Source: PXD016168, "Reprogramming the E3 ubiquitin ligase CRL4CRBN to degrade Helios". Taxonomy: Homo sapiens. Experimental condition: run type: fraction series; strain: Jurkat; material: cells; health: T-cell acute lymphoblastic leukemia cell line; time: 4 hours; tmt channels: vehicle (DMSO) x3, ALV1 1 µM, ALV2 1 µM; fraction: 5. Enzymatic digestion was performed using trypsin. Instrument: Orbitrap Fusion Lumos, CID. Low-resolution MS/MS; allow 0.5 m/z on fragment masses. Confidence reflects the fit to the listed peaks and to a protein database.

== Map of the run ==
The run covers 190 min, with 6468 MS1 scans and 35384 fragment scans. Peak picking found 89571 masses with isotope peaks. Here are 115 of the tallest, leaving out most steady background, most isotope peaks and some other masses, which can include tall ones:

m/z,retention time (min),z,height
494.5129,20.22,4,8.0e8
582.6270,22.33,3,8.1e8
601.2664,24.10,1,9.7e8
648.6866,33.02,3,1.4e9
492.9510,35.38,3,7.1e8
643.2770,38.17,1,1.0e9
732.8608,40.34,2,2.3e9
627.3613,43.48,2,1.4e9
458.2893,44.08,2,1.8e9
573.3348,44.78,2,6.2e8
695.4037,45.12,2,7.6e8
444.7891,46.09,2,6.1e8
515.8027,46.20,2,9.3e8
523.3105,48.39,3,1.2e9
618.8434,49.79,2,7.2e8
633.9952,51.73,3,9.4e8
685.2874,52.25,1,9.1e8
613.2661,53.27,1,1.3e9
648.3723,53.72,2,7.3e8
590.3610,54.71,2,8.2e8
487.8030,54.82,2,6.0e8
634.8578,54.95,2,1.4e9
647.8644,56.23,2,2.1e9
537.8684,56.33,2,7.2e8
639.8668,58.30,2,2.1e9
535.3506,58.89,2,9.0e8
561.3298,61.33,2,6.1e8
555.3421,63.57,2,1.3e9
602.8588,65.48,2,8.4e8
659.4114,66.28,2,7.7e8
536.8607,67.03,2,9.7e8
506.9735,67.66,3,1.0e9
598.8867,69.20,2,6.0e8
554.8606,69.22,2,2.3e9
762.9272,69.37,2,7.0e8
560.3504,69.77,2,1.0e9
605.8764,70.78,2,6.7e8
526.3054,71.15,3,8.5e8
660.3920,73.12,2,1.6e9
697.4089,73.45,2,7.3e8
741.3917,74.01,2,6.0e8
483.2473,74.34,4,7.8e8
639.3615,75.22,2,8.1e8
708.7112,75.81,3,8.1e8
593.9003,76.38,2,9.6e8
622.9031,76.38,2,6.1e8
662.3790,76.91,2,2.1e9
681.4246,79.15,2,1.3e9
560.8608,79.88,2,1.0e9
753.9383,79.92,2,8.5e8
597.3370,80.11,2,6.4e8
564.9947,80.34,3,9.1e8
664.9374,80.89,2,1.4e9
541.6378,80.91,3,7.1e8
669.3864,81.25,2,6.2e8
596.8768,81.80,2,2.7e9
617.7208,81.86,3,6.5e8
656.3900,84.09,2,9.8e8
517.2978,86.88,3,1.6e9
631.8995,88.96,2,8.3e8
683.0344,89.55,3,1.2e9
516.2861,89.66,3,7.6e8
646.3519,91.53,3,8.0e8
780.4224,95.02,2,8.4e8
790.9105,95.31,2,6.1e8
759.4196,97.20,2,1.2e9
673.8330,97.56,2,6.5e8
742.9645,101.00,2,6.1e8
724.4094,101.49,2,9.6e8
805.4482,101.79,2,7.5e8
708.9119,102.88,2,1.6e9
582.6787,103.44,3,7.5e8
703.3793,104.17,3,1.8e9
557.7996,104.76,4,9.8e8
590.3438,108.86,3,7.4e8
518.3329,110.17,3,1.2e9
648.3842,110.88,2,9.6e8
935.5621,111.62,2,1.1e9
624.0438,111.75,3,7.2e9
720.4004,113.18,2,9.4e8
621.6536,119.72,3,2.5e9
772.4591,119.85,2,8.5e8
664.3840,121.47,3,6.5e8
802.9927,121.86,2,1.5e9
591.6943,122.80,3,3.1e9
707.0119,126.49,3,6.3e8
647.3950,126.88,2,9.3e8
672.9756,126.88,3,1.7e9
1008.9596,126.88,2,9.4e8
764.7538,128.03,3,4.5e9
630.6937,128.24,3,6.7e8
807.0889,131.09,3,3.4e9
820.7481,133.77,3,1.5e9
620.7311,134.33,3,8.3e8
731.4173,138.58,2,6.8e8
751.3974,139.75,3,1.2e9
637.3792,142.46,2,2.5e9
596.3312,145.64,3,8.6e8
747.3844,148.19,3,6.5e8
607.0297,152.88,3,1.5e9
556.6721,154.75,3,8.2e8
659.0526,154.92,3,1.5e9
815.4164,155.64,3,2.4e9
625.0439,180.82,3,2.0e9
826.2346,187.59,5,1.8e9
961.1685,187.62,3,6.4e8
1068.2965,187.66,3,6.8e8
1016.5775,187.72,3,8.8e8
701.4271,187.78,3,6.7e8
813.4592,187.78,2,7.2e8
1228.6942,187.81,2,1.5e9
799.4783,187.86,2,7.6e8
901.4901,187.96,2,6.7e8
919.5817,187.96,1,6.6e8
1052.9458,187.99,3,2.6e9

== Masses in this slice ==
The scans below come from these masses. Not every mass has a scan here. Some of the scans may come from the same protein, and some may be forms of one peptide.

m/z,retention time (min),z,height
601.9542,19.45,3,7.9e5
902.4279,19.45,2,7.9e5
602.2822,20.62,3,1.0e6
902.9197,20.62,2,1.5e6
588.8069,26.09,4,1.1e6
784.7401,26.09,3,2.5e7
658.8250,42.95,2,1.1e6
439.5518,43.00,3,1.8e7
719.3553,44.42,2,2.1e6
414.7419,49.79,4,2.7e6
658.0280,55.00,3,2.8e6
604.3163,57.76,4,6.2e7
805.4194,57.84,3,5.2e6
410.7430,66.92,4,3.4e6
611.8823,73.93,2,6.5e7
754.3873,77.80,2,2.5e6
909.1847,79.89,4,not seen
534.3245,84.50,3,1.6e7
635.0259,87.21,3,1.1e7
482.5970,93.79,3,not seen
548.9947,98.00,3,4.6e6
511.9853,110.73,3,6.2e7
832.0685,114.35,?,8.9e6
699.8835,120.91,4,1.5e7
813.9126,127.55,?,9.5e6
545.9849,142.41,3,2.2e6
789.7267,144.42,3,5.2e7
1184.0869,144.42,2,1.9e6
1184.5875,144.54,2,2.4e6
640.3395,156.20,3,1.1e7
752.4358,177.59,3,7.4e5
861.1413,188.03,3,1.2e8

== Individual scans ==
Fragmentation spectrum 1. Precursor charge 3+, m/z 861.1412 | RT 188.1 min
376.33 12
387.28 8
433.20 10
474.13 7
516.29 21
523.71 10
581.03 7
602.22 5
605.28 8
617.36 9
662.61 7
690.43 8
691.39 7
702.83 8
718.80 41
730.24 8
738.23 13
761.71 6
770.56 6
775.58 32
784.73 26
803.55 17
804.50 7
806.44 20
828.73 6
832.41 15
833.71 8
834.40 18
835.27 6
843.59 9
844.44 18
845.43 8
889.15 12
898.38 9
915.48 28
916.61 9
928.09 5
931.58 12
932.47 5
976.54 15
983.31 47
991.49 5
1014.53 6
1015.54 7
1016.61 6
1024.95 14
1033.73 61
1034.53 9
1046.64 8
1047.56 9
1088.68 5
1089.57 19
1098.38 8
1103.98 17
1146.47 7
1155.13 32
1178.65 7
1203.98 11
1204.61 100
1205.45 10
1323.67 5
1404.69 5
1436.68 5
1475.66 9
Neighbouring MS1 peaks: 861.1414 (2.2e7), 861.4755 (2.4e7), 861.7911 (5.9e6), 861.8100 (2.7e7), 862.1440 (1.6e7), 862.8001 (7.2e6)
Putative peptide: (+229.16)-LAYLLQQTDEYVANLTELVR (good)
Fragment annotation:
387.28: y3 +LVR
516.29: y4 +E
617.36: y5 +T
844.44: y7 +NL
915.48: y8 +A
1014.53: y9 +V
690.43: b4
803.55: b5 +L
931.58: b6 +Q
1404.69: b10
784.73: b11 2+ +Y
834.40: b12 2+ +V
983.31: b15 2+ +ANL
1033.73: b16 2+ +T
1098.38: b17 2+ +E
1204.61: b19 2+ +LV
898.38: y8-NH3
775.58: b11-H2O 2+
804.50: b5 isotope
845.43: y7 isotope
916.61: y8 isotope
932.47: b6 isotope

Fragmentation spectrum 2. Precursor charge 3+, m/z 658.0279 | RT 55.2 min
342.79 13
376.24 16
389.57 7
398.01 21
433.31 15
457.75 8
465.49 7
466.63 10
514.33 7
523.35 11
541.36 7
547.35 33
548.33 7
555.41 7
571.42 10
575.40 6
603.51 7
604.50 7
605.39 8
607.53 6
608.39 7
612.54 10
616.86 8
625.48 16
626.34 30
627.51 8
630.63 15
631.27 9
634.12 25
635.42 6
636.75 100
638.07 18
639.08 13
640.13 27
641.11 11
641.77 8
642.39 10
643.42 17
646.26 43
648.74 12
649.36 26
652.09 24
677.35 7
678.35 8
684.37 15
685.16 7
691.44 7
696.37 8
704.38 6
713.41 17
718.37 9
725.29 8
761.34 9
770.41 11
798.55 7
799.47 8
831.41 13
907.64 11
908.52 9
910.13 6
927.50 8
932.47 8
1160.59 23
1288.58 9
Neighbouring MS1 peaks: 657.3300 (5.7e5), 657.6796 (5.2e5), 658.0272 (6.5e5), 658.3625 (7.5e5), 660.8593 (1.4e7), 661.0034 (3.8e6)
Putative peptide: (+229.16)-ASGC(+57.02)LITLDQHNGK(+229.16) (firm)
Fragment annotation:
376.24: y1 +K(+229.16)
433.31: y2 +G
547.35: y3 +N
684.37: y4 +H
342.79: y4 2+
927.50: y6 +DQ
571.42: y8 2+ +TL
605.39: b4
718.37: b5 +L
831.41: b6 +I
932.47: b7 +T
466.63: b7 2+
523.35: b8 2+ +L
1160.59: b9 +D
1288.58: b10 +Q
713.41: b11 2+ +H
770.41: b12 2+ +N
457.75: b7-H2O 2+
514.33: b8-H2O 2+
704.38: b11-H2O 2+
761.34: b12-H2O 2+
652.09: precursor-H2O 3+
548.33: y3 isotope

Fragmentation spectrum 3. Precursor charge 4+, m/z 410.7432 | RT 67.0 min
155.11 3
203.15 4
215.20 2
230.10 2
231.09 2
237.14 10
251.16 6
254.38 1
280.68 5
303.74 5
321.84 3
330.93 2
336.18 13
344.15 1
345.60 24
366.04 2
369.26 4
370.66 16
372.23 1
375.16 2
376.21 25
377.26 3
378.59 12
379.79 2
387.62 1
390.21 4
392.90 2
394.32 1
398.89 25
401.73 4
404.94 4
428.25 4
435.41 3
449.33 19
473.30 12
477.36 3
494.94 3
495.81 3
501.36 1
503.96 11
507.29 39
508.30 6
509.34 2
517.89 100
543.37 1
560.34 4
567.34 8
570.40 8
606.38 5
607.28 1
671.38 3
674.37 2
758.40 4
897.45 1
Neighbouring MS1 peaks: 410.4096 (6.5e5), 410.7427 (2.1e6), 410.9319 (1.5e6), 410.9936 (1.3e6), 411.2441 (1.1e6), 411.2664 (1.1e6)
Putative peptide: (+229.16)-RDWPLHVMK(+229.16) (firm)
Fragment annotation:
376.21: y1 +K(+229.16)
507.29: y2 +M
606.38: y3 +V
303.74: y3 2+
477.36: y6 2+ +PLH
570.40: y7 2+ +W
251.16: b2 2+ +(+229.16)-RD
392.90: b4 2+ +WP
897.45: b5 +L
449.33: b5 2+
517.89: b6 2+ +H
345.60: b6 3+
567.34: b7 2+ +V
378.59: b7 3+
473.30: a2
377.26: y1 isotope
508.30: y2 isotope
607.28: y3 isotope

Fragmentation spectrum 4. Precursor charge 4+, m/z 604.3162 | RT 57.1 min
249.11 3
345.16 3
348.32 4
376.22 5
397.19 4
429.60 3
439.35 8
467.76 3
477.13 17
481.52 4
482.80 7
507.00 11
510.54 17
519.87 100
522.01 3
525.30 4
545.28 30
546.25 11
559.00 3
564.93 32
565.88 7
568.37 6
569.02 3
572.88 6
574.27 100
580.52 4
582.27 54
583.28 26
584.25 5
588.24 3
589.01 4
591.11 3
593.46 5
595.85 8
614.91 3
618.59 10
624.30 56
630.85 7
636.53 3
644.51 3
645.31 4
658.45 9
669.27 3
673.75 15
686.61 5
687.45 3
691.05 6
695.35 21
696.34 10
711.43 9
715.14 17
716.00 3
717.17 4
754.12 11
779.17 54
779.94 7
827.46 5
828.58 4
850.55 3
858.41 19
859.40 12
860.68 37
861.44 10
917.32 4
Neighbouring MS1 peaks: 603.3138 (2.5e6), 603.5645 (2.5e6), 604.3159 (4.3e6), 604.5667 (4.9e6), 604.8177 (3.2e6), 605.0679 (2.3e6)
Putative peptide: (+229.16)-DAEPRPPHGELQYLGQIQH (firm)
Fragment annotation:
397.19: y3 +IQH
525.30: y4 +Q
582.27: y5 +G
695.35: y6 +L
858.41: y7 +Y
614.91: y10 2+ +ELQ
345.16: b1 +(+229.16)-D
545.28: b3 +AE
658.45: b10 2+
715.14: b11 2+ +L
477.13: b11 3+
779.17: b12 2+ +Q
519.87: b12 3+
860.68: b13 2+ +Y
574.27: b13 3+
439.35: b10 3+ or b6-H2O 2+
624.30: y16 3+ or b4-H2O
546.25: b3 isotope
583.28: y5 isotope
696.34: y6 isotope
859.40: y7 isotope

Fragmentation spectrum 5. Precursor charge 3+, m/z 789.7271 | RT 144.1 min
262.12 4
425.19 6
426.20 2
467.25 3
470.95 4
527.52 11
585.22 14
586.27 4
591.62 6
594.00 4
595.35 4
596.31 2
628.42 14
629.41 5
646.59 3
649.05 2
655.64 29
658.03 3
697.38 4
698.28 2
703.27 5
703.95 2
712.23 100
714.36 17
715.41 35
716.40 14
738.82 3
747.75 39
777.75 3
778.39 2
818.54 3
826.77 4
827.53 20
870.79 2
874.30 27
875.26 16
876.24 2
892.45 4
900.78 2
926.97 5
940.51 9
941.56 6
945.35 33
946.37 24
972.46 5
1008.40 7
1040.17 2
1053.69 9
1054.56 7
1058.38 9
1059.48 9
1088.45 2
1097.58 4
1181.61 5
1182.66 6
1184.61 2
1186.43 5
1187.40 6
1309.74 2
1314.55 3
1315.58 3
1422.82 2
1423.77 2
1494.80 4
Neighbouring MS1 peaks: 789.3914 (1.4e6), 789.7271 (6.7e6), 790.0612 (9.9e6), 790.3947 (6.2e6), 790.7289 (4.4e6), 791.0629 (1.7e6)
Putative peptide: (+229.16)-VDALSPQLQQLAC(+57.02)EC(+57.02)YSR (firm)
Fragment annotation:
262.12: y2 +SR
425.19: y3 +Y
585.22: y4 +C(+57.02)
874.30: y6 +C(+57.02)E
945.35: y7 +A
1058.38: y8 +L
1186.43: y9 +Q
594.00: y9 2+
1314.55: y10 +Q
658.03: y10 2+
826.77: y13 2+ +PQL
926.97: y15 2+ +LS
628.42: b4
715.41: b5 +S
940.51: b7 +PQ
527.52: b8 2+ +L
1181.61: b9 +Q
1309.74: b10 +Q
655.64: b10 2+
1422.82: b11 +L
712.23: b11 2+
747.75: b12 2+ +A
827.53: b13 2+ +C(+57.02)
697.38: b5-H2O
714.36: y5 or y11 2+
1053.69: b8 or b16 2+
586.27: y4 isotope
629.41: b4 isotope
716.40: b5 isotope
875.26: y6 isotope
941.56: b7 isotope
946.37: y7 isotope
1315.58: y10 isotope
1423.77: b11 isotope

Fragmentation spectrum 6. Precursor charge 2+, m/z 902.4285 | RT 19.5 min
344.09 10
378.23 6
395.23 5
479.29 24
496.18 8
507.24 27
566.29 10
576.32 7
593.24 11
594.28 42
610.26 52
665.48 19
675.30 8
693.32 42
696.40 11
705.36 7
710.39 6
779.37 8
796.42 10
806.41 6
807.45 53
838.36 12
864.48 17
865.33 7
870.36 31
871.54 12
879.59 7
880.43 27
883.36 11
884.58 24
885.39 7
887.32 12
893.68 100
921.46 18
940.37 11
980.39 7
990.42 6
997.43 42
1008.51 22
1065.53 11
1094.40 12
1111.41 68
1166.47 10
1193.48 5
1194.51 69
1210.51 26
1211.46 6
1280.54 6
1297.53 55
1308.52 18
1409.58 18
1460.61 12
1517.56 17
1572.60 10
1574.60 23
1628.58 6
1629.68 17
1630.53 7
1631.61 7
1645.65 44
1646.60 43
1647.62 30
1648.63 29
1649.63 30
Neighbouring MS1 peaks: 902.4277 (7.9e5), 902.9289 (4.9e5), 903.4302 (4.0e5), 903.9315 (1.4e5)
Putative peptide: (+229.16)-GGYSVNGGSGENTYGR (firm)
Fragment annotation:
395.23: y3 +YGR
496.18: y4 +T
610.26: y5 +N
796.42: y7 +GE
883.36: y8 +S
940.37: y9 +G
997.43: y10 +G
1111.41: y11 +N
1210.51: y12 +V
1297.53: y13 +S
1460.61: y14 +Y
1517.56: y15 +G
344.09: b2 +(+229.16)-GG
507.24: b3 +Y
594.28: b4 +S
693.32: b5 +V
807.45: b6 +N
864.48: b7 +G
921.46: b8 +G
1008.51: b9 +S
1065.53: b10 +G
1194.51: b11 +E
1308.52: b12 +N
1409.58: b13 +T
1572.60: b14 +Y
1629.68: b15 +G
378.23: y3-NH3
593.24: y5-NH3
1094.40: y11-NH3
1193.48: y12-NH3
576.32: b4-H2O
675.30: b5-H2O
990.42: b9-H2O
479.29: a3
566.29: a4
893.68: precursor-H2O 2+
1211.46: y12 isotope
1630.53: b15 isotope

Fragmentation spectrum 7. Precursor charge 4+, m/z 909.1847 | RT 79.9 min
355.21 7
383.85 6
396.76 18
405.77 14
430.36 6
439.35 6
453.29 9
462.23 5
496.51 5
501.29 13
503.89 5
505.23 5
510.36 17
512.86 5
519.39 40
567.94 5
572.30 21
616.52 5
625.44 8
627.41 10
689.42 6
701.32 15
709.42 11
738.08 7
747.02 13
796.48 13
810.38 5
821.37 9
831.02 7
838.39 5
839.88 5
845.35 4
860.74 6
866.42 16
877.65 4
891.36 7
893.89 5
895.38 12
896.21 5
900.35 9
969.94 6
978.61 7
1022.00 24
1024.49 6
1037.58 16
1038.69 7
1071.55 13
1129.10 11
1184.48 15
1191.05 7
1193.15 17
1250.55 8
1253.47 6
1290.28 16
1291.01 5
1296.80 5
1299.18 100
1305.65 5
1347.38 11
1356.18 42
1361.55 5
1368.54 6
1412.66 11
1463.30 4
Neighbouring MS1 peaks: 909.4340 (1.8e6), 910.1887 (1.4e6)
Putative peptide: (+229.16)-SLAAHTLNPDQDVSQWTTADNDEGHGNNQLR (firm)
Fragment annotation:
701.32: y6
838.39: y7 +H
895.38: y8 +G
1024.49: y9 +E
512.86: y9 2+
1253.47: y11 +ND
627.41: y11 2+
1368.54: y12 +D
1022.00: y18 2+
1071.55: y19 2+ +V
1129.10: y20 2+ +D
1193.15: y21 2+ +Q
1250.55: y22 2+ +D
1299.18: y23 2+ +P
866.42: y23 3+
1356.18: y24 2+ +N
1412.66: y25 2+ +L
1463.30: y26 2+ +T
430.36: b2 +(+229.16)-SL
501.29: b3 +A
572.30: b4 +A
709.42: b5 +H
355.21: b5 2+
810.38: b6 +T
405.77: b6 2+
462.23: b7 2+ +L
1037.58: b8 +N
519.39: b8 2+
567.94: b9 2+ +P
625.44: b10 2+ +D
689.42: b11 2+ +Q
747.02: b12 2+ +D
796.48: b13 2+ +V
839.88: b14 2+ +S
1191.05: b20 2+
1305.65: b22 2+ +ND
821.37: y15 2+ or y7-NH3
1184.48: y21-NH3 2+ or y21-H2O 2+
896.21: y8 isotope
1038.69: b8 isotope

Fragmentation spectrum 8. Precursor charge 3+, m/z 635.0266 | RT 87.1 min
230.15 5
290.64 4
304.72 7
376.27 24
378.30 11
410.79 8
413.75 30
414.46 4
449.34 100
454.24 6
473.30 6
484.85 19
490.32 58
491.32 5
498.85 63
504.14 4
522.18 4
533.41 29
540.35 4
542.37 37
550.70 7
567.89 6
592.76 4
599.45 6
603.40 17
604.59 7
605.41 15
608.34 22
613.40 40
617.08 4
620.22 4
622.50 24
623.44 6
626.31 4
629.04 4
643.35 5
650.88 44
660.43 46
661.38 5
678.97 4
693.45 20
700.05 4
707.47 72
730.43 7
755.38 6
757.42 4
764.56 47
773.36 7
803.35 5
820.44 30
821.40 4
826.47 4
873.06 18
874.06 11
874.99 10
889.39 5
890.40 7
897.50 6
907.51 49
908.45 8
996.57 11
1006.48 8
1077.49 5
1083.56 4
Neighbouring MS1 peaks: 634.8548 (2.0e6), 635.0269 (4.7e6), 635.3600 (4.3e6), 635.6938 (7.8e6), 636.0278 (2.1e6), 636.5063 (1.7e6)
Putative peptide: (+229.16)-QIHFAAVSC(+57.02)GLNK(+229.16) (firm)
Fragment annotation:
376.27: y1 +K(+229.16)
490.32: y2 +N
603.40: y3 +L
660.43: y4 +G
820.44: y5 +C(+57.02)
410.79: y5 2+
907.51: y6 +S
1006.48: y7 +V
773.36: y12 2+
608.34: b3 +(+229.16)-QIH
304.72: b3 2+
378.30: b4 2+ +F
826.47: b5 +A
413.75: b5 2+
897.50: b6 +A
449.34: b6 2+
996.57: b7 +V
498.85: b7 2+
1083.56: b8 +S
542.37: b8 2+
622.50: b9 2+ +C(+57.02)
650.88: b10 2+ +G
707.47: b11 2+ +L
764.56: b12 2+ +N
473.30: y2-NH3
643.35: y4-NH3
533.41: b8-H2O 2+
613.40: b9-H2O 2+
491.32: y2 isotope
604.59: y3 isotope
661.38: y4 isotope
821.40: y5 isotope
908.45: y6 isotope

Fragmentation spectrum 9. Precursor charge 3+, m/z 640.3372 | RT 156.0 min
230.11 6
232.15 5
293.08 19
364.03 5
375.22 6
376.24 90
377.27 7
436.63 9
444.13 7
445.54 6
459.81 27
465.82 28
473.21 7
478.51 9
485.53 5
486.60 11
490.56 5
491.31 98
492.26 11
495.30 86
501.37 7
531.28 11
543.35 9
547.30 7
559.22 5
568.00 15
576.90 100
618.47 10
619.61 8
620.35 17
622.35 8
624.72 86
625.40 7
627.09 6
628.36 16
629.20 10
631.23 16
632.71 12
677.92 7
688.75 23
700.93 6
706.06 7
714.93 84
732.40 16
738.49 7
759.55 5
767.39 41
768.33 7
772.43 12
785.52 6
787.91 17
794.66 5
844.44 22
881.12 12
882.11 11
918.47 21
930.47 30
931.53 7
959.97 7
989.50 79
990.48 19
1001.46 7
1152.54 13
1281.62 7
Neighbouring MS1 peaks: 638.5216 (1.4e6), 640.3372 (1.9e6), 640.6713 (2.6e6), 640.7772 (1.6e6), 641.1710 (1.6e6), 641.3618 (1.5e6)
Putative peptide: (+229.16)-STLSNWAYEFDK(+229.16) (firm)
Fragment annotation:
376.24: y1 +K(+229.16)
491.31: y2 +D
767.39: y4 +EF
930.47: y5 +Y
465.82: y5 2+
1001.46: y6 +A
501.37: y6 2+
531.28: b3 +(+229.16)-STL
618.47: b4 +S
732.40: b5 +N
918.47: b6 +W
459.81: b6 2+
989.50: b7 +A
495.30: b7 2+
1152.54: b8 +Y
576.90: b8 2+
1281.62: b9 +E
714.93: b10 2+ +F
772.43: b11 2+ +D
473.21: y2-H2O
620.35: y3-H2O
568.00: b8-H2O 2+
377.27: y1 isotope
492.26: y2 isotope
768.33: y4 isotope
931.53: y5 isotope
990.48: b7 isotope

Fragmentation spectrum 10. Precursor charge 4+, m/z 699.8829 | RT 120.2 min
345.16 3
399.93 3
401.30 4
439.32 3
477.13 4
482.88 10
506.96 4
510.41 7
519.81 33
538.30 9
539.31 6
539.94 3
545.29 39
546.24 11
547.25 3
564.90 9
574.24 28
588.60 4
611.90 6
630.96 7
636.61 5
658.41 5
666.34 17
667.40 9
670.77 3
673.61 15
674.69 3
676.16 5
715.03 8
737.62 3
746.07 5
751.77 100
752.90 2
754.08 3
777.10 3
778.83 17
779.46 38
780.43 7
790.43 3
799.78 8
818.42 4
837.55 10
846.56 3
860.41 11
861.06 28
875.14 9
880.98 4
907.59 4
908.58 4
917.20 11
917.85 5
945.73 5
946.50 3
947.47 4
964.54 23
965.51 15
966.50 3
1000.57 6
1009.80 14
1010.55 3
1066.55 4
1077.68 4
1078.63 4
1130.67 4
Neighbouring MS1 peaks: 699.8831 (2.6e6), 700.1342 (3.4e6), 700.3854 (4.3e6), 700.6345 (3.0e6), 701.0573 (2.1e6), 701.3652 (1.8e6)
Relative to scan 4, this peptide measures about 382.27 Da heavier. The peaks in common include that scan's b1, b3, b11 2+, b12 2+, b12 3+, b13 2+ and b13 3+. Moved by the same mass: that scan's y3 to 779.46 (y6 here), y4 to 907.59 (y7 here), y5 to 964.54 (y8 here), y6 to 1077.68 (y9 here).
Putative peptide: (+229.16)-DAEPRPPHGELQYLGQIQHILR (firm)
Fragment annotation:
401.30: y3 +ILR
538.30: y4 +H
666.34: y5 +Q
779.46: y6 +I
907.59: y7 +Q
964.54: y8 +G
482.88: y8 2+
1077.68: y9 +L
751.77: y19 3+
345.16: b1 +(+229.16)-D
545.29: b3 +AE
715.03: b11 2+
778.83: b12 2+ +Q
519.81: b12 3+
860.41: b13 2+ +Y
574.24: b13 3+
917.20: b14 2+ +L
1009.80: b16 2+ +GQ
673.61: b16 3+
799.78: b19 3+ +IQH
875.14: b21 3+ +IL
947.47: y8-NH3
546.24: b3 isotope
667.40: y5 isotope
965.51: y8 isotope

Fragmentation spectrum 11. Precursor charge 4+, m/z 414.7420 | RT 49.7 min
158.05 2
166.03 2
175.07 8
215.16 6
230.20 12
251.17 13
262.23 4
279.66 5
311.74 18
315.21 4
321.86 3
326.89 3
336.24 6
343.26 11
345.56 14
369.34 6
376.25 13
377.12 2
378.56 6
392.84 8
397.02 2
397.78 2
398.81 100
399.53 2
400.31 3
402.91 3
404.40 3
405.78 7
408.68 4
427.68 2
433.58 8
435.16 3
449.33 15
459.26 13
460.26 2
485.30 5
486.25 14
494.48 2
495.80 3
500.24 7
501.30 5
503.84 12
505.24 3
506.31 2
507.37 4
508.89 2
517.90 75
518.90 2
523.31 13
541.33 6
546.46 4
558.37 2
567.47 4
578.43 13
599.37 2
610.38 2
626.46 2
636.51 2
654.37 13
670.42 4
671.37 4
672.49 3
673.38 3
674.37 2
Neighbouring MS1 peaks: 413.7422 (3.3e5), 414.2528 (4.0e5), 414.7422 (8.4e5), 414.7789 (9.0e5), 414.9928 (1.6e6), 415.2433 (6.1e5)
Compared with scan 3, the neutral mass is about 16.00 Da heavier. Shared peaks include that scan's b2 2+, b5 2+, b6 2+, b6 3+ and y1. Shifted by that mass, divided by the ion's charge: that scan's y2 to 523.31, y3 2+ to 311.74, y7 2+ to 578.43.
Putative peptide: (+229.16)-RDWPLHVM(+15.99)K(+229.16) (firm)
Fragment annotation:
376.25: y1 +K(+229.16)
523.31: y2 +M(+15.99)
311.74: y3 2+ +V
578.43: y7 2+
251.17: b2 2+ +(+229.16)-RD
449.33: b5 2+ +WPL
517.90: b6 2+ +H
345.56: b6 3+
377.12: y1 isotope

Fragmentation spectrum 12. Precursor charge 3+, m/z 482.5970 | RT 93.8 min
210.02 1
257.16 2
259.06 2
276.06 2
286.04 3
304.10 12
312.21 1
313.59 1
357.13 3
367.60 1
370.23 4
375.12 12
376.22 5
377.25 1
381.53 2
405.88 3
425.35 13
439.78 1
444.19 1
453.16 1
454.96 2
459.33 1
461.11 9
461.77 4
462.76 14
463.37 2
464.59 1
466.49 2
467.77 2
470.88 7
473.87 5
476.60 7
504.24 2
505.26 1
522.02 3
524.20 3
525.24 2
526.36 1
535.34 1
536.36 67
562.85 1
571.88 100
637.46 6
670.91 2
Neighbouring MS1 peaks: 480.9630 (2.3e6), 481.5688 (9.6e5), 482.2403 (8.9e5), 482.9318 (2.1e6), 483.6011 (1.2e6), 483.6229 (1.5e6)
Putative peptide: DGMAFNALIHK(+229.16) (firm)
Fragment annotation:
370.23: y4 2+
405.88: y5 2+ +A
462.76: y6 2+ +N
536.36: y7 2+ +F
571.88: y8 2+ +A
637.46: y9 2+ +M
425.35: y9 3+
304.10: b3 +DGM
375.12: b4 +A
522.02: b5 +F
286.04: b3-H2O
357.13: b4-H2O
276.06: a3

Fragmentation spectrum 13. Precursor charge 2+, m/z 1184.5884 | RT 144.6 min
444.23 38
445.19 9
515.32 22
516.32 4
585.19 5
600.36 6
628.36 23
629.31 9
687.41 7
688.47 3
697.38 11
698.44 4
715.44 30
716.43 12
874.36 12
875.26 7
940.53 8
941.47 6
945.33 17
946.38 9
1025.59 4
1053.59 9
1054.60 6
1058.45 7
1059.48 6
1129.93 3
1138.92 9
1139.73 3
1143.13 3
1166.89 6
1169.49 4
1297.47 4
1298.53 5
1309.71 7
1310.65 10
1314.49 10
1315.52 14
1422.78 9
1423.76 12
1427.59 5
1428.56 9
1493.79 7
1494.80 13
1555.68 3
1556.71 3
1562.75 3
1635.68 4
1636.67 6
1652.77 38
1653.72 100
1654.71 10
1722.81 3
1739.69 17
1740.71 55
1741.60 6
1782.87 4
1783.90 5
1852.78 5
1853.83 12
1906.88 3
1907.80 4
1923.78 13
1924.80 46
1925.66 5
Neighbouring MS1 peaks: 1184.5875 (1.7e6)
Putative peptide: (+229.16)-VDALSPQLQQLAC(+57.02)EC(+57.02)YSR with an M+1 precursor (good)
Fragment annotation:
585.19: y4
874.36: y6 +C(+57.02)E
945.33: y7 +A
1058.45: y8 +L
1314.49: y10 +QQ
1427.59: y11 +L
1555.68: y12 +Q
1652.77: y13 +P
1739.69: y14 +S
1852.78: y15 +L
1923.78: y16 +A
444.23: b2 +(+229.16)-VD
515.32: b3 +A
628.36: b4 +L
715.44: b5 +S
940.53: b7 +PQ
1053.59: b8 +L
1309.71: b10 +QQ
1422.78: b11 +L
1493.79: b12 +A
1653.72: b13 +C(+57.02)
1782.87: b14 +E
1169.49: y9-NH3
1297.47: y10-NH3
1635.68: y13-NH3
1722.81: y14-NH3
1906.88: y16-NH3
697.38: b5-H2O
600.36: a4
687.41: a5
1025.59: a8
445.19: b2 isotope
516.32: b3 isotope
629.31: b4 isotope
698.44: b5-H2O isotope
716.43: b5 isotope
875.26: y6 isotope
941.47: b7 isotope
946.38: y7 isotope
1054.60: b8 isotope
1059.48: y8 isotope
1556.71: y12 isotope
1654.71: b13 isotope
1907.80: y16-NH3 isotope

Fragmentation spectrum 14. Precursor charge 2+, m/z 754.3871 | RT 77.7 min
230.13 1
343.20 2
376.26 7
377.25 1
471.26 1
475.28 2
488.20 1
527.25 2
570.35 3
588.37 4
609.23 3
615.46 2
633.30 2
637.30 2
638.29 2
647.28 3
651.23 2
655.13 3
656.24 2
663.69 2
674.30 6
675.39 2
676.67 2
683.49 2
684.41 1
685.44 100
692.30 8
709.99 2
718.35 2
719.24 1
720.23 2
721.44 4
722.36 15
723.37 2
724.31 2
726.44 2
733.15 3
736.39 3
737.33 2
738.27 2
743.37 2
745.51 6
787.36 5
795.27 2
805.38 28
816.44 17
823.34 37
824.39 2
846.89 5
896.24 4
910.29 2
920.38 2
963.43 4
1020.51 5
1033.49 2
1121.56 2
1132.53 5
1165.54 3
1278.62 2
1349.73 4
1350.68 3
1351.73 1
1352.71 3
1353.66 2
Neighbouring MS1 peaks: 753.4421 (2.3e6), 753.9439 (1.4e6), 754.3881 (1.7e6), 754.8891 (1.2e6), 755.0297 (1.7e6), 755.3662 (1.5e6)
Putative peptide: TLGDTGFMPPDK(+229.16) (firm)
Fragment annotation:
376.26: y1 +K(+229.16)
588.37: y3 +PD
685.44: y4 +P
816.44: y5 +M
963.43: y6 +F
1020.51: y7 +G
647.28: y10 2+ +GDT
692.30: b7
823.34: b8 +M
920.38: b9 +P
1132.53: b11 +PD
570.35: y3-H2O
638.29: y10-H2O 2+
674.30: b7-H2O
805.38: b8-H2O
745.51: precursor-H2O 2+
377.25: y1 isotope
675.39: b7-H2O isotope
824.39: b8 isotope

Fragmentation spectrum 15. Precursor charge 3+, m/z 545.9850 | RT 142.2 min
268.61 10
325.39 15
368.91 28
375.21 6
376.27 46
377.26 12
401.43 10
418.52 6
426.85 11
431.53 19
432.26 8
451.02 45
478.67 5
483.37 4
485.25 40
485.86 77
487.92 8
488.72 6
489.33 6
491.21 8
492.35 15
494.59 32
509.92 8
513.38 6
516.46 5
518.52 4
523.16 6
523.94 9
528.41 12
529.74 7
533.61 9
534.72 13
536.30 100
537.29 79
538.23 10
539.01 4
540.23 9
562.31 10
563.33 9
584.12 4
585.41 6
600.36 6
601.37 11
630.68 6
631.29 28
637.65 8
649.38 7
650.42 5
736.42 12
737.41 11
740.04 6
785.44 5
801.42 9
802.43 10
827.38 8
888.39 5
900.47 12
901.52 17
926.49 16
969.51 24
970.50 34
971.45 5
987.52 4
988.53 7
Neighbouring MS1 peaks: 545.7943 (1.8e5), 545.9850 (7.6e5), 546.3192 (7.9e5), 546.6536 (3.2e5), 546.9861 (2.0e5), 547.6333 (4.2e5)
Putative peptide: (+229.16)-ELSELVSIC(+57.02)K(+229.16) (firm)
Fragment annotation:
376.27: y1 +K(+229.16)
536.30: y2 +C(+57.02)
268.61: y2 2+
649.38: y3 +I
325.39: y3 2+
736.42: y4 +S
368.91: y4 2+
418.52: y5 2+ +V
801.42: b5
401.43: b5 2+
900.47: b6 +V
451.02: b6 2+
987.52: b7 +S
494.59: b7 2+
969.51: b7-H2O
485.25: b7-H2O 2+
631.29: y3-H2O or b9 2+
540.23: precursor-H2O 3+
377.26: y1 isotope

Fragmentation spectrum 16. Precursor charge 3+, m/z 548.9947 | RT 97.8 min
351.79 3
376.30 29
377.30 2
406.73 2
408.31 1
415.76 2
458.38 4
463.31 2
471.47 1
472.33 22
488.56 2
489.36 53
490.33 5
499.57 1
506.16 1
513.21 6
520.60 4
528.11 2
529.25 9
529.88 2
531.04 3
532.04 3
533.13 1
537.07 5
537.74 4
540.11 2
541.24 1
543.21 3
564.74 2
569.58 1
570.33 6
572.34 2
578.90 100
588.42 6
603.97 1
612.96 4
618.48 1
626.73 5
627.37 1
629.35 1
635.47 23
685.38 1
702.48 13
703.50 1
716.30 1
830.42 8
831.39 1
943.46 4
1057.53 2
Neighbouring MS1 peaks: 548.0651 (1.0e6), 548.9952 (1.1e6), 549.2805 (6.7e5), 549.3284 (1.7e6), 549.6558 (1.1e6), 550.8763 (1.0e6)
Putative peptide: (+229.16)-NDLGSNINVLK(+229.16) (firm)
Fragment annotation:
376.30: y1 +K(+229.16)
489.36: y2 +L
588.42: y3 +V
702.48: y4 +N
351.79: y4 2+
572.34: b3 +(+229.16)-NDL
830.42: b6 +GSN
415.76: b6 2+
943.46: b7 +I
1057.53: b8 +N
529.25: b8 2+
578.90: b9 2+ +V
635.47: b10 2+ +L
472.33: b7 2+ or y2-NH3
377.30: y1 isotope
490.33: y2 isotope
703.50: y4 isotope
831.39: b6 isotope

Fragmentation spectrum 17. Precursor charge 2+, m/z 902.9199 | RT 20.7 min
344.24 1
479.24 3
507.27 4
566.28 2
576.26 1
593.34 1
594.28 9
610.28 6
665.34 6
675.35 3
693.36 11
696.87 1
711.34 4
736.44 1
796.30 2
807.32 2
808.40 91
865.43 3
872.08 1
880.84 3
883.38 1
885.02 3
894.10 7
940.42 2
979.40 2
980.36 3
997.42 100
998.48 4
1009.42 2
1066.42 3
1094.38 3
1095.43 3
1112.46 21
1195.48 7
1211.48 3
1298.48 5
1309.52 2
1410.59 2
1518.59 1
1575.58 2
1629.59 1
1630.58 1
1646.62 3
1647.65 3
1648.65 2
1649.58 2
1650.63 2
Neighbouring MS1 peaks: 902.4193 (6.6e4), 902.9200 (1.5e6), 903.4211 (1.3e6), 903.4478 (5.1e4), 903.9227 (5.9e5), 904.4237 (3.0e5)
Relative to scan 6, the neutral mass is about 0.98 Da heavier. Shared peaks include that scan's b2, b3, b4, b5, y5, y7 and y10.
Putative peptide: (+229.16)-GGYSVN(+0.98)GGSGENTYGR (firm)
Fragment annotation:
610.28: y5
796.30: y7 +GE
997.42: y10 +GGS
1112.46: y11 +N(+0.98)
1211.48: y12 +V
1298.48: y13 +S
344.24: b2 +(+229.16)-GG
507.27: b3 +Y
594.28: b4 +S
693.36: b5 +V
808.40: b6 +N(+0.98)
865.43: b7 +G
1009.42: b9 +GS
1066.42: b10 +G
1195.48: b11 +E
1309.52: b12 +N
1410.59: b13 +T
979.40: y10-H2O
980.36: y10-NH3
1094.38: y11-H2O
576.26: b4-H2O
675.35: b5-H2O
665.34: a5
894.10: precursor-H2O 2+
998.48: y10 isotope

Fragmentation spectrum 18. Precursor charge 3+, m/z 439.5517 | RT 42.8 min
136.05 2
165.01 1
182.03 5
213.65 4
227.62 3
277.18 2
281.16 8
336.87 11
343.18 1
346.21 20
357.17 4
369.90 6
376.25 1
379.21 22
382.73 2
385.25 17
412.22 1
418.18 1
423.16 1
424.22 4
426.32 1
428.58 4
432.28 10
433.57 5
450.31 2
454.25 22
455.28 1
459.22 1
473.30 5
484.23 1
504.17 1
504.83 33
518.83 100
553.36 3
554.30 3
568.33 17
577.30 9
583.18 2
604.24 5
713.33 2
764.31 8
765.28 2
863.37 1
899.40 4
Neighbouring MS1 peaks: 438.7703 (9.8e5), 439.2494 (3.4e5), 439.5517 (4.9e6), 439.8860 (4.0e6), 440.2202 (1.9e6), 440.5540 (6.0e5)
Putative peptide: (+229.16)-SHVC(+57.02)WHVY (firm)
Fragment annotation:
182.03: y1 +Y
281.16: y2 +V
604.24: y4 +WH
764.31: y5 +C(+57.02)
863.37: y6 +V
432.28: y6 2+
454.25: b2 +(+229.16)-SH
227.62: b2 2+
553.36: b3 +V
277.18: b3 2+
713.33: b4 +C(+57.02)
357.17: b4 2+
899.40: b5 +W
518.83: b6 2+ +H
346.21: b6 3+
568.33: b7 2+ +V
379.21: b7 3+
433.57: precursor-H2O 3+
455.28: b2 isotope
765.28: y5 isotope

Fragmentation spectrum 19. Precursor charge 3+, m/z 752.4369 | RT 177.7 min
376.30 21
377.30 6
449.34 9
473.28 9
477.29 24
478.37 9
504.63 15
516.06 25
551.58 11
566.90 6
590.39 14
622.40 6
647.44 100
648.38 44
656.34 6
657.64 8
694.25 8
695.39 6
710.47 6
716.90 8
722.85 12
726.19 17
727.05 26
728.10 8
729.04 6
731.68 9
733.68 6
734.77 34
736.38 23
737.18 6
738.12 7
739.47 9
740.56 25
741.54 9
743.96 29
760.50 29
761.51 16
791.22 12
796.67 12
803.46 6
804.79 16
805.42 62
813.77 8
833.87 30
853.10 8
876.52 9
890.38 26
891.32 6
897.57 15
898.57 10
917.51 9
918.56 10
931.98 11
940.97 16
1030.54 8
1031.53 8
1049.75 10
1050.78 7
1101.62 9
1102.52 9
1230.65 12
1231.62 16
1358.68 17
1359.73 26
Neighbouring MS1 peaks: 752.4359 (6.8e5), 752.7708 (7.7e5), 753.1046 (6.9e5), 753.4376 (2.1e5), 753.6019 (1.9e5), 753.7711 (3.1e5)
Putative peptide: (+229.16)-LQNAFNLAEQHLGLTK(+229.16) (firm)
Fragment annotation:
376.30: y1 +K(+229.16)
477.29: y2 +T
590.39: y3 +L
647.44: y4 +G
760.50: y5 +L
897.57: y6 +H
449.34: y6 2+
727.05: y11 2+
656.34: b4
803.46: b5 +F
917.51: b6 +N
1030.54: b7 +L
1101.62: b8 +A
551.58: b8 2+
1230.65: b9 +E
1358.68: b10 +Q
805.42: b12 2+ +HL
833.87: b13 2+ +G
940.97: b15 2+ +LT
739.47: b11-H2O 2+
377.30: y1 isotope
478.37: y2 isotope
648.38: y4 isotope
761.51: y5 isotope
898.57: y6 isotope

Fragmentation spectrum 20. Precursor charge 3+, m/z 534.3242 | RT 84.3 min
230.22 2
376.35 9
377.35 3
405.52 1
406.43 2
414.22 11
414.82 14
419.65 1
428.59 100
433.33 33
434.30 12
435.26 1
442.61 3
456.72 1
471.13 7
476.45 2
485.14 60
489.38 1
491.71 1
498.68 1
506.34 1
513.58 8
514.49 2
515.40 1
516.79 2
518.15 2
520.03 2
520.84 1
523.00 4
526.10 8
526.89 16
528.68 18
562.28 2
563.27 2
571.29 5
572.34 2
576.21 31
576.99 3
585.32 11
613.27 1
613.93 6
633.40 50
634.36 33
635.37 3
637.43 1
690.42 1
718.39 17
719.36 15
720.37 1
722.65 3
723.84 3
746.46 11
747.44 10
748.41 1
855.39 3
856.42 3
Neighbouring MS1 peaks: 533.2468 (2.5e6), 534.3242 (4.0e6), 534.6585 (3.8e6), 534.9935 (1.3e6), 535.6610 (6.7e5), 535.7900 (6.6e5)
Putative peptide: (+229.16)-VAGNFHITVGK(+229.16) (firm)
Fragment annotation:
376.35: y1 +K(+229.16)
433.33: y2 +G
633.40: y4 +TV
746.46: y5 +I
571.29: b4
718.39: b5 +F
855.39: b6 +H
428.59: b6 2+
485.14: b7 2+ +I
585.32: b9 2+ +TV
528.68: precursor-H2O 3+
377.35: y1 isotope
434.30: y2 isotope
572.34: b4 isotope

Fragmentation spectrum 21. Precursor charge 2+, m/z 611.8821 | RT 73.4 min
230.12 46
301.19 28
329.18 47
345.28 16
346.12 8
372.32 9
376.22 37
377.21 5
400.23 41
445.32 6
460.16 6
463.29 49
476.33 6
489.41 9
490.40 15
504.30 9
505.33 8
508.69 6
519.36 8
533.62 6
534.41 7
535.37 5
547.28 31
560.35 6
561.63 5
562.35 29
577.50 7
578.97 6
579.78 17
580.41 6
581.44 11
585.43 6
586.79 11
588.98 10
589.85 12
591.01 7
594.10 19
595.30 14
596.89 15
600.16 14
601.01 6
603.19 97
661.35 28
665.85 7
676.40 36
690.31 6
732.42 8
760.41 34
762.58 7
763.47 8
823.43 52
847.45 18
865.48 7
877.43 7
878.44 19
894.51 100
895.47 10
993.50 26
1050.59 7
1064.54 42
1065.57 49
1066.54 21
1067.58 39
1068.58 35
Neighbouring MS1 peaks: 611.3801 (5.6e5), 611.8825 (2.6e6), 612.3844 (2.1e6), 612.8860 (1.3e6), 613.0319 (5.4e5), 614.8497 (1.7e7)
Putative peptide: (+229.16)-VAFNVSK(+229.16) (firm)
Fragment annotation:
376.22: y1 +K(+229.16)
463.29: y2 +S
562.35: y3 +V
676.40: y4 +N
823.43: y5 +F
894.51: y6 +A
329.18: b1 +(+229.16)-V
400.23: b2 +A
547.28: b3 +F
661.35: b4 +N
760.41: b5 +V
847.45: b6 +S
445.32: y2-H2O
877.43: y6-NH3
301.19: a1
372.32: a2
519.36: a3
732.42: a5
603.19: precursor-H2O 2+
377.21: y1 isotope
895.47: y6 isotope

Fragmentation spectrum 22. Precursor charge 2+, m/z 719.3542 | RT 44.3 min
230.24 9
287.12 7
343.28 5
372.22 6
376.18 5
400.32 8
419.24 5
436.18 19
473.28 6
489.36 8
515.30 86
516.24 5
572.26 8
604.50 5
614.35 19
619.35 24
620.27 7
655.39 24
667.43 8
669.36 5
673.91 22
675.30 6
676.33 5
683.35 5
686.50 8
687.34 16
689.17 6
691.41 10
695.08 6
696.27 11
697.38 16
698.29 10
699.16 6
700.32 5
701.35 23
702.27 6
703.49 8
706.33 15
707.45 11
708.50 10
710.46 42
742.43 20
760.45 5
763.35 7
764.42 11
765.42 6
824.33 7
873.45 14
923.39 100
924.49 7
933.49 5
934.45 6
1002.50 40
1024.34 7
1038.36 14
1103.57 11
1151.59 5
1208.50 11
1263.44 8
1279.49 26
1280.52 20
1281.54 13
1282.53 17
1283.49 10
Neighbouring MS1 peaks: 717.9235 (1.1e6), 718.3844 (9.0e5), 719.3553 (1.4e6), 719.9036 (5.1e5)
Putative peptide: (+229.16)-GLDVQMETC(+57.02)R (firm)
Fragment annotation:
436.18: y3 +TC(+57.02)R
696.27: y5 +ME
824.33: y6 +Q
923.39: y7 +V
1038.36: y8 +D
1151.59: y9 +L
287.12: b1 +(+229.16)-G
400.32: b2 +L
515.30: b3 +D
614.35: b4 +V
742.43: b5 +Q
873.45: b6 +M
1002.50: b7 +E
1103.57: b8 +T
1263.44: b9 +C(+57.02)
419.24: y3-NH3
372.22: a2
710.46: precursor-H2O 2+
516.24: b3 isotope
924.49: y7 isotope

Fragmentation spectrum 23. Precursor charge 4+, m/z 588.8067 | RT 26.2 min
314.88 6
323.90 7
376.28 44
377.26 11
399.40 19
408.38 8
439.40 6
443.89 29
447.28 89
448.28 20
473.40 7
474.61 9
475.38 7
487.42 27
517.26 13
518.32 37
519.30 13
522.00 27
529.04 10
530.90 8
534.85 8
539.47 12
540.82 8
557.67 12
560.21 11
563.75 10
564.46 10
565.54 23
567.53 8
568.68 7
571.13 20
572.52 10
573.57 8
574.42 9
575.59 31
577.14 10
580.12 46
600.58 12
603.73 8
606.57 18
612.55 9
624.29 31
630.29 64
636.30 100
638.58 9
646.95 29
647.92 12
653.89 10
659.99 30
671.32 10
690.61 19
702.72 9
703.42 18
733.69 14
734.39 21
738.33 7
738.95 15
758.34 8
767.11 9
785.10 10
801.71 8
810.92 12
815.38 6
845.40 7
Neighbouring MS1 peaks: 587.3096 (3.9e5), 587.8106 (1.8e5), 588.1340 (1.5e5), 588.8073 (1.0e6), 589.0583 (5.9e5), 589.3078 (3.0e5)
Putative peptide: (+229.16)-LEQASGASSSQEAGSSQAAK(+229.16) (firm)
Fragment annotation:
376.28: y1 +K(+229.16)
447.28: y2 +A
518.32: y3 +A
323.90: y4 2+ +Q
439.40: y7 2+ +GSS
646.95: y11 2+
690.61: y12 2+ +S
671.32: b4
758.34: b5 +S
815.38: b6 +G
574.42: b10 2+
738.33: b13 2+ +QEA
767.11: b14 2+ +G
377.26: y1 isotope
448.28: y2 isotope
519.30: y3 isotope

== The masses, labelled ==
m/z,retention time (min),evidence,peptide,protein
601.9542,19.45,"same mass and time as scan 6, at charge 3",(+229.16)-GGYSVNGGSGENTYGR,SMG1 (or a close relative)
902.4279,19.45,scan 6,(+229.16)-GGYSVNGGSGENTYGR,SMG1 (or a close relative)
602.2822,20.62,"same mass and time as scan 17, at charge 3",(+229.16)-GGYSVN(+0.98)GGSGENTYGR,SMG1 (or a close relative)
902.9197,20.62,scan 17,(+229.16)-GGYSVN(+0.98)GGSGENTYGR,SMG1 (or a close relative)
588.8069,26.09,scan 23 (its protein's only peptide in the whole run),(+229.16)-LEQASGASSSQEAGSSQAAK(+229.16),TSEN34 (rests on one peptide)
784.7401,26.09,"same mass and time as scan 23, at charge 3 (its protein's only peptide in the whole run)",(+229.16)-LEQASGASSSQEAGSSQAAK(+229.16),TSEN34 (rests on one peptide)
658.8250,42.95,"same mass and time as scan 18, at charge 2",(+229.16)-SHVC(+57.02)WHVY,NAA15 (or a close relative)
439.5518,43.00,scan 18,(+229.16)-SHVC(+57.02)WHVY,NAA15 (or a close relative)
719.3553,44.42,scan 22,(+229.16)-GLDVQMETC(+57.02)R,IFFO1 (or a close relative)
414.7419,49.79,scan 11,(+229.16)-RDWPLHVM(+15.99)K(+229.16),SMG1
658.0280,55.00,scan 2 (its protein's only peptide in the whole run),(+229.16)-ASGC(+57.02)LITLDQHNGK(+229.16),ERCC8 (rests on one peptide)
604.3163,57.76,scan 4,(+229.16)-DAEPRPPHGELQYLGQIQH,TYMS
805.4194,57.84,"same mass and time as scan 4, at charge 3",(+229.16)-DAEPRPPHGELQYLGQIQH,TYMS
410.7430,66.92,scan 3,(+229.16)-RDWPLHVMK(+229.16),SMG1
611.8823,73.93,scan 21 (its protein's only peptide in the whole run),(+229.16)-VAFNVSK(+229.16),CHAF1B (rests on one peptide)
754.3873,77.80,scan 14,TLGDTGFMPPDK(+229.16),PGAM5
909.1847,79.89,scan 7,(+229.16)-SLAAHTLNPDQDVSQWTTADNDEGHGNNQLR,SMG1
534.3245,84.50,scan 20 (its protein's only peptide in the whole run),(+229.16)-VAGNFHITVGK(+229.16),ERGIC2 (rests on one peptide)
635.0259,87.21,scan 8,(+229.16)-QIHFAAVSC(+57.02)GLNK(+229.16),PLCL2
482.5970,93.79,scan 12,DGMAFNALIHK(+229.16),SPTBN1
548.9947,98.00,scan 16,(+229.16)-NDLGSNINVLK(+229.16),IFFO1
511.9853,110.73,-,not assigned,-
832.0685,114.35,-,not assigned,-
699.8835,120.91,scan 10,(+229.16)-DAEPRPPHGELQYLGQIQHILR,TYMS
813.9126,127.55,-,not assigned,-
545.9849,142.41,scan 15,(+229.16)-ELSELVSIC(+57.02)K(+229.16),PLCL2
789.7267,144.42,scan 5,(+229.16)-VDALSPQLQQLAC(+57.02)EC(+57.02)YSR,PELP1
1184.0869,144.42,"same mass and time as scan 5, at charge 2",(+229.16)-VDALSPQLQQLAC(+57.02)EC(+57.02)YSR,PELP1
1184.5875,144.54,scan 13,(+229.16)-VDALSPQLQQLAC(+57.02)EC(+57.02)YSR with an M+1 precursor,PELP1
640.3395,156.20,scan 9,(+229.16)-STLSNWAYEFDK(+229.16),SMARCA4
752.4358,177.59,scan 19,(+229.16)-LQNAFNLAEQHLGLTK(+229.16),SPTBN1
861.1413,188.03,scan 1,(+229.16)-LAYLLQQTDEYVANLTELVR,SMARCA4

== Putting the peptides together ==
- Scans 1 and 9: 2 peptides of SWI/SNF-related matrix-associated actin-dependent regulator of chromatin subfamily A member 4 (SMARCA4, P51532). These scans cover residues 550-569 and 813-824 of its 1647 residues.
- Scans 3, 6, 7, 11 and 17: 3 peptides of Serine/threonine-protein kinase SMG1 (SMG1, Q96Q15). These scans cover residues 86-101, 949-979 and 2273-2281 of its 3661 residues. 1 of the peptides could also come from a close relative.
- Scans 4 and 10: 2 peptides of Thymidylate synthase (TYMS, P04818). These scans cover residues 21-42 of its 313 residues.
- Scans 8 and 15: 2 peptides of Inactive phospholipase C-like protein 2 (PLCL2, Q9UPR0). These scans cover residues 617-626 and 1087-1099 of its 1127 residues.
- Scans 12 and 19: 2 peptides of Spectrin beta chain, non-erythrocytic 1 (SPTBN1, Q01082). These scans cover residues 204-214 and 234-249 of its 2364 residues.
- Scans 16 and 22: 2 peptides of Non-homologous end joining factor IFFO1 (IFFO1, Q0D2I5). These scans cover residues 68-78 and 507-516 of its 559 residues. 1 of the peptides could also come from a close relative.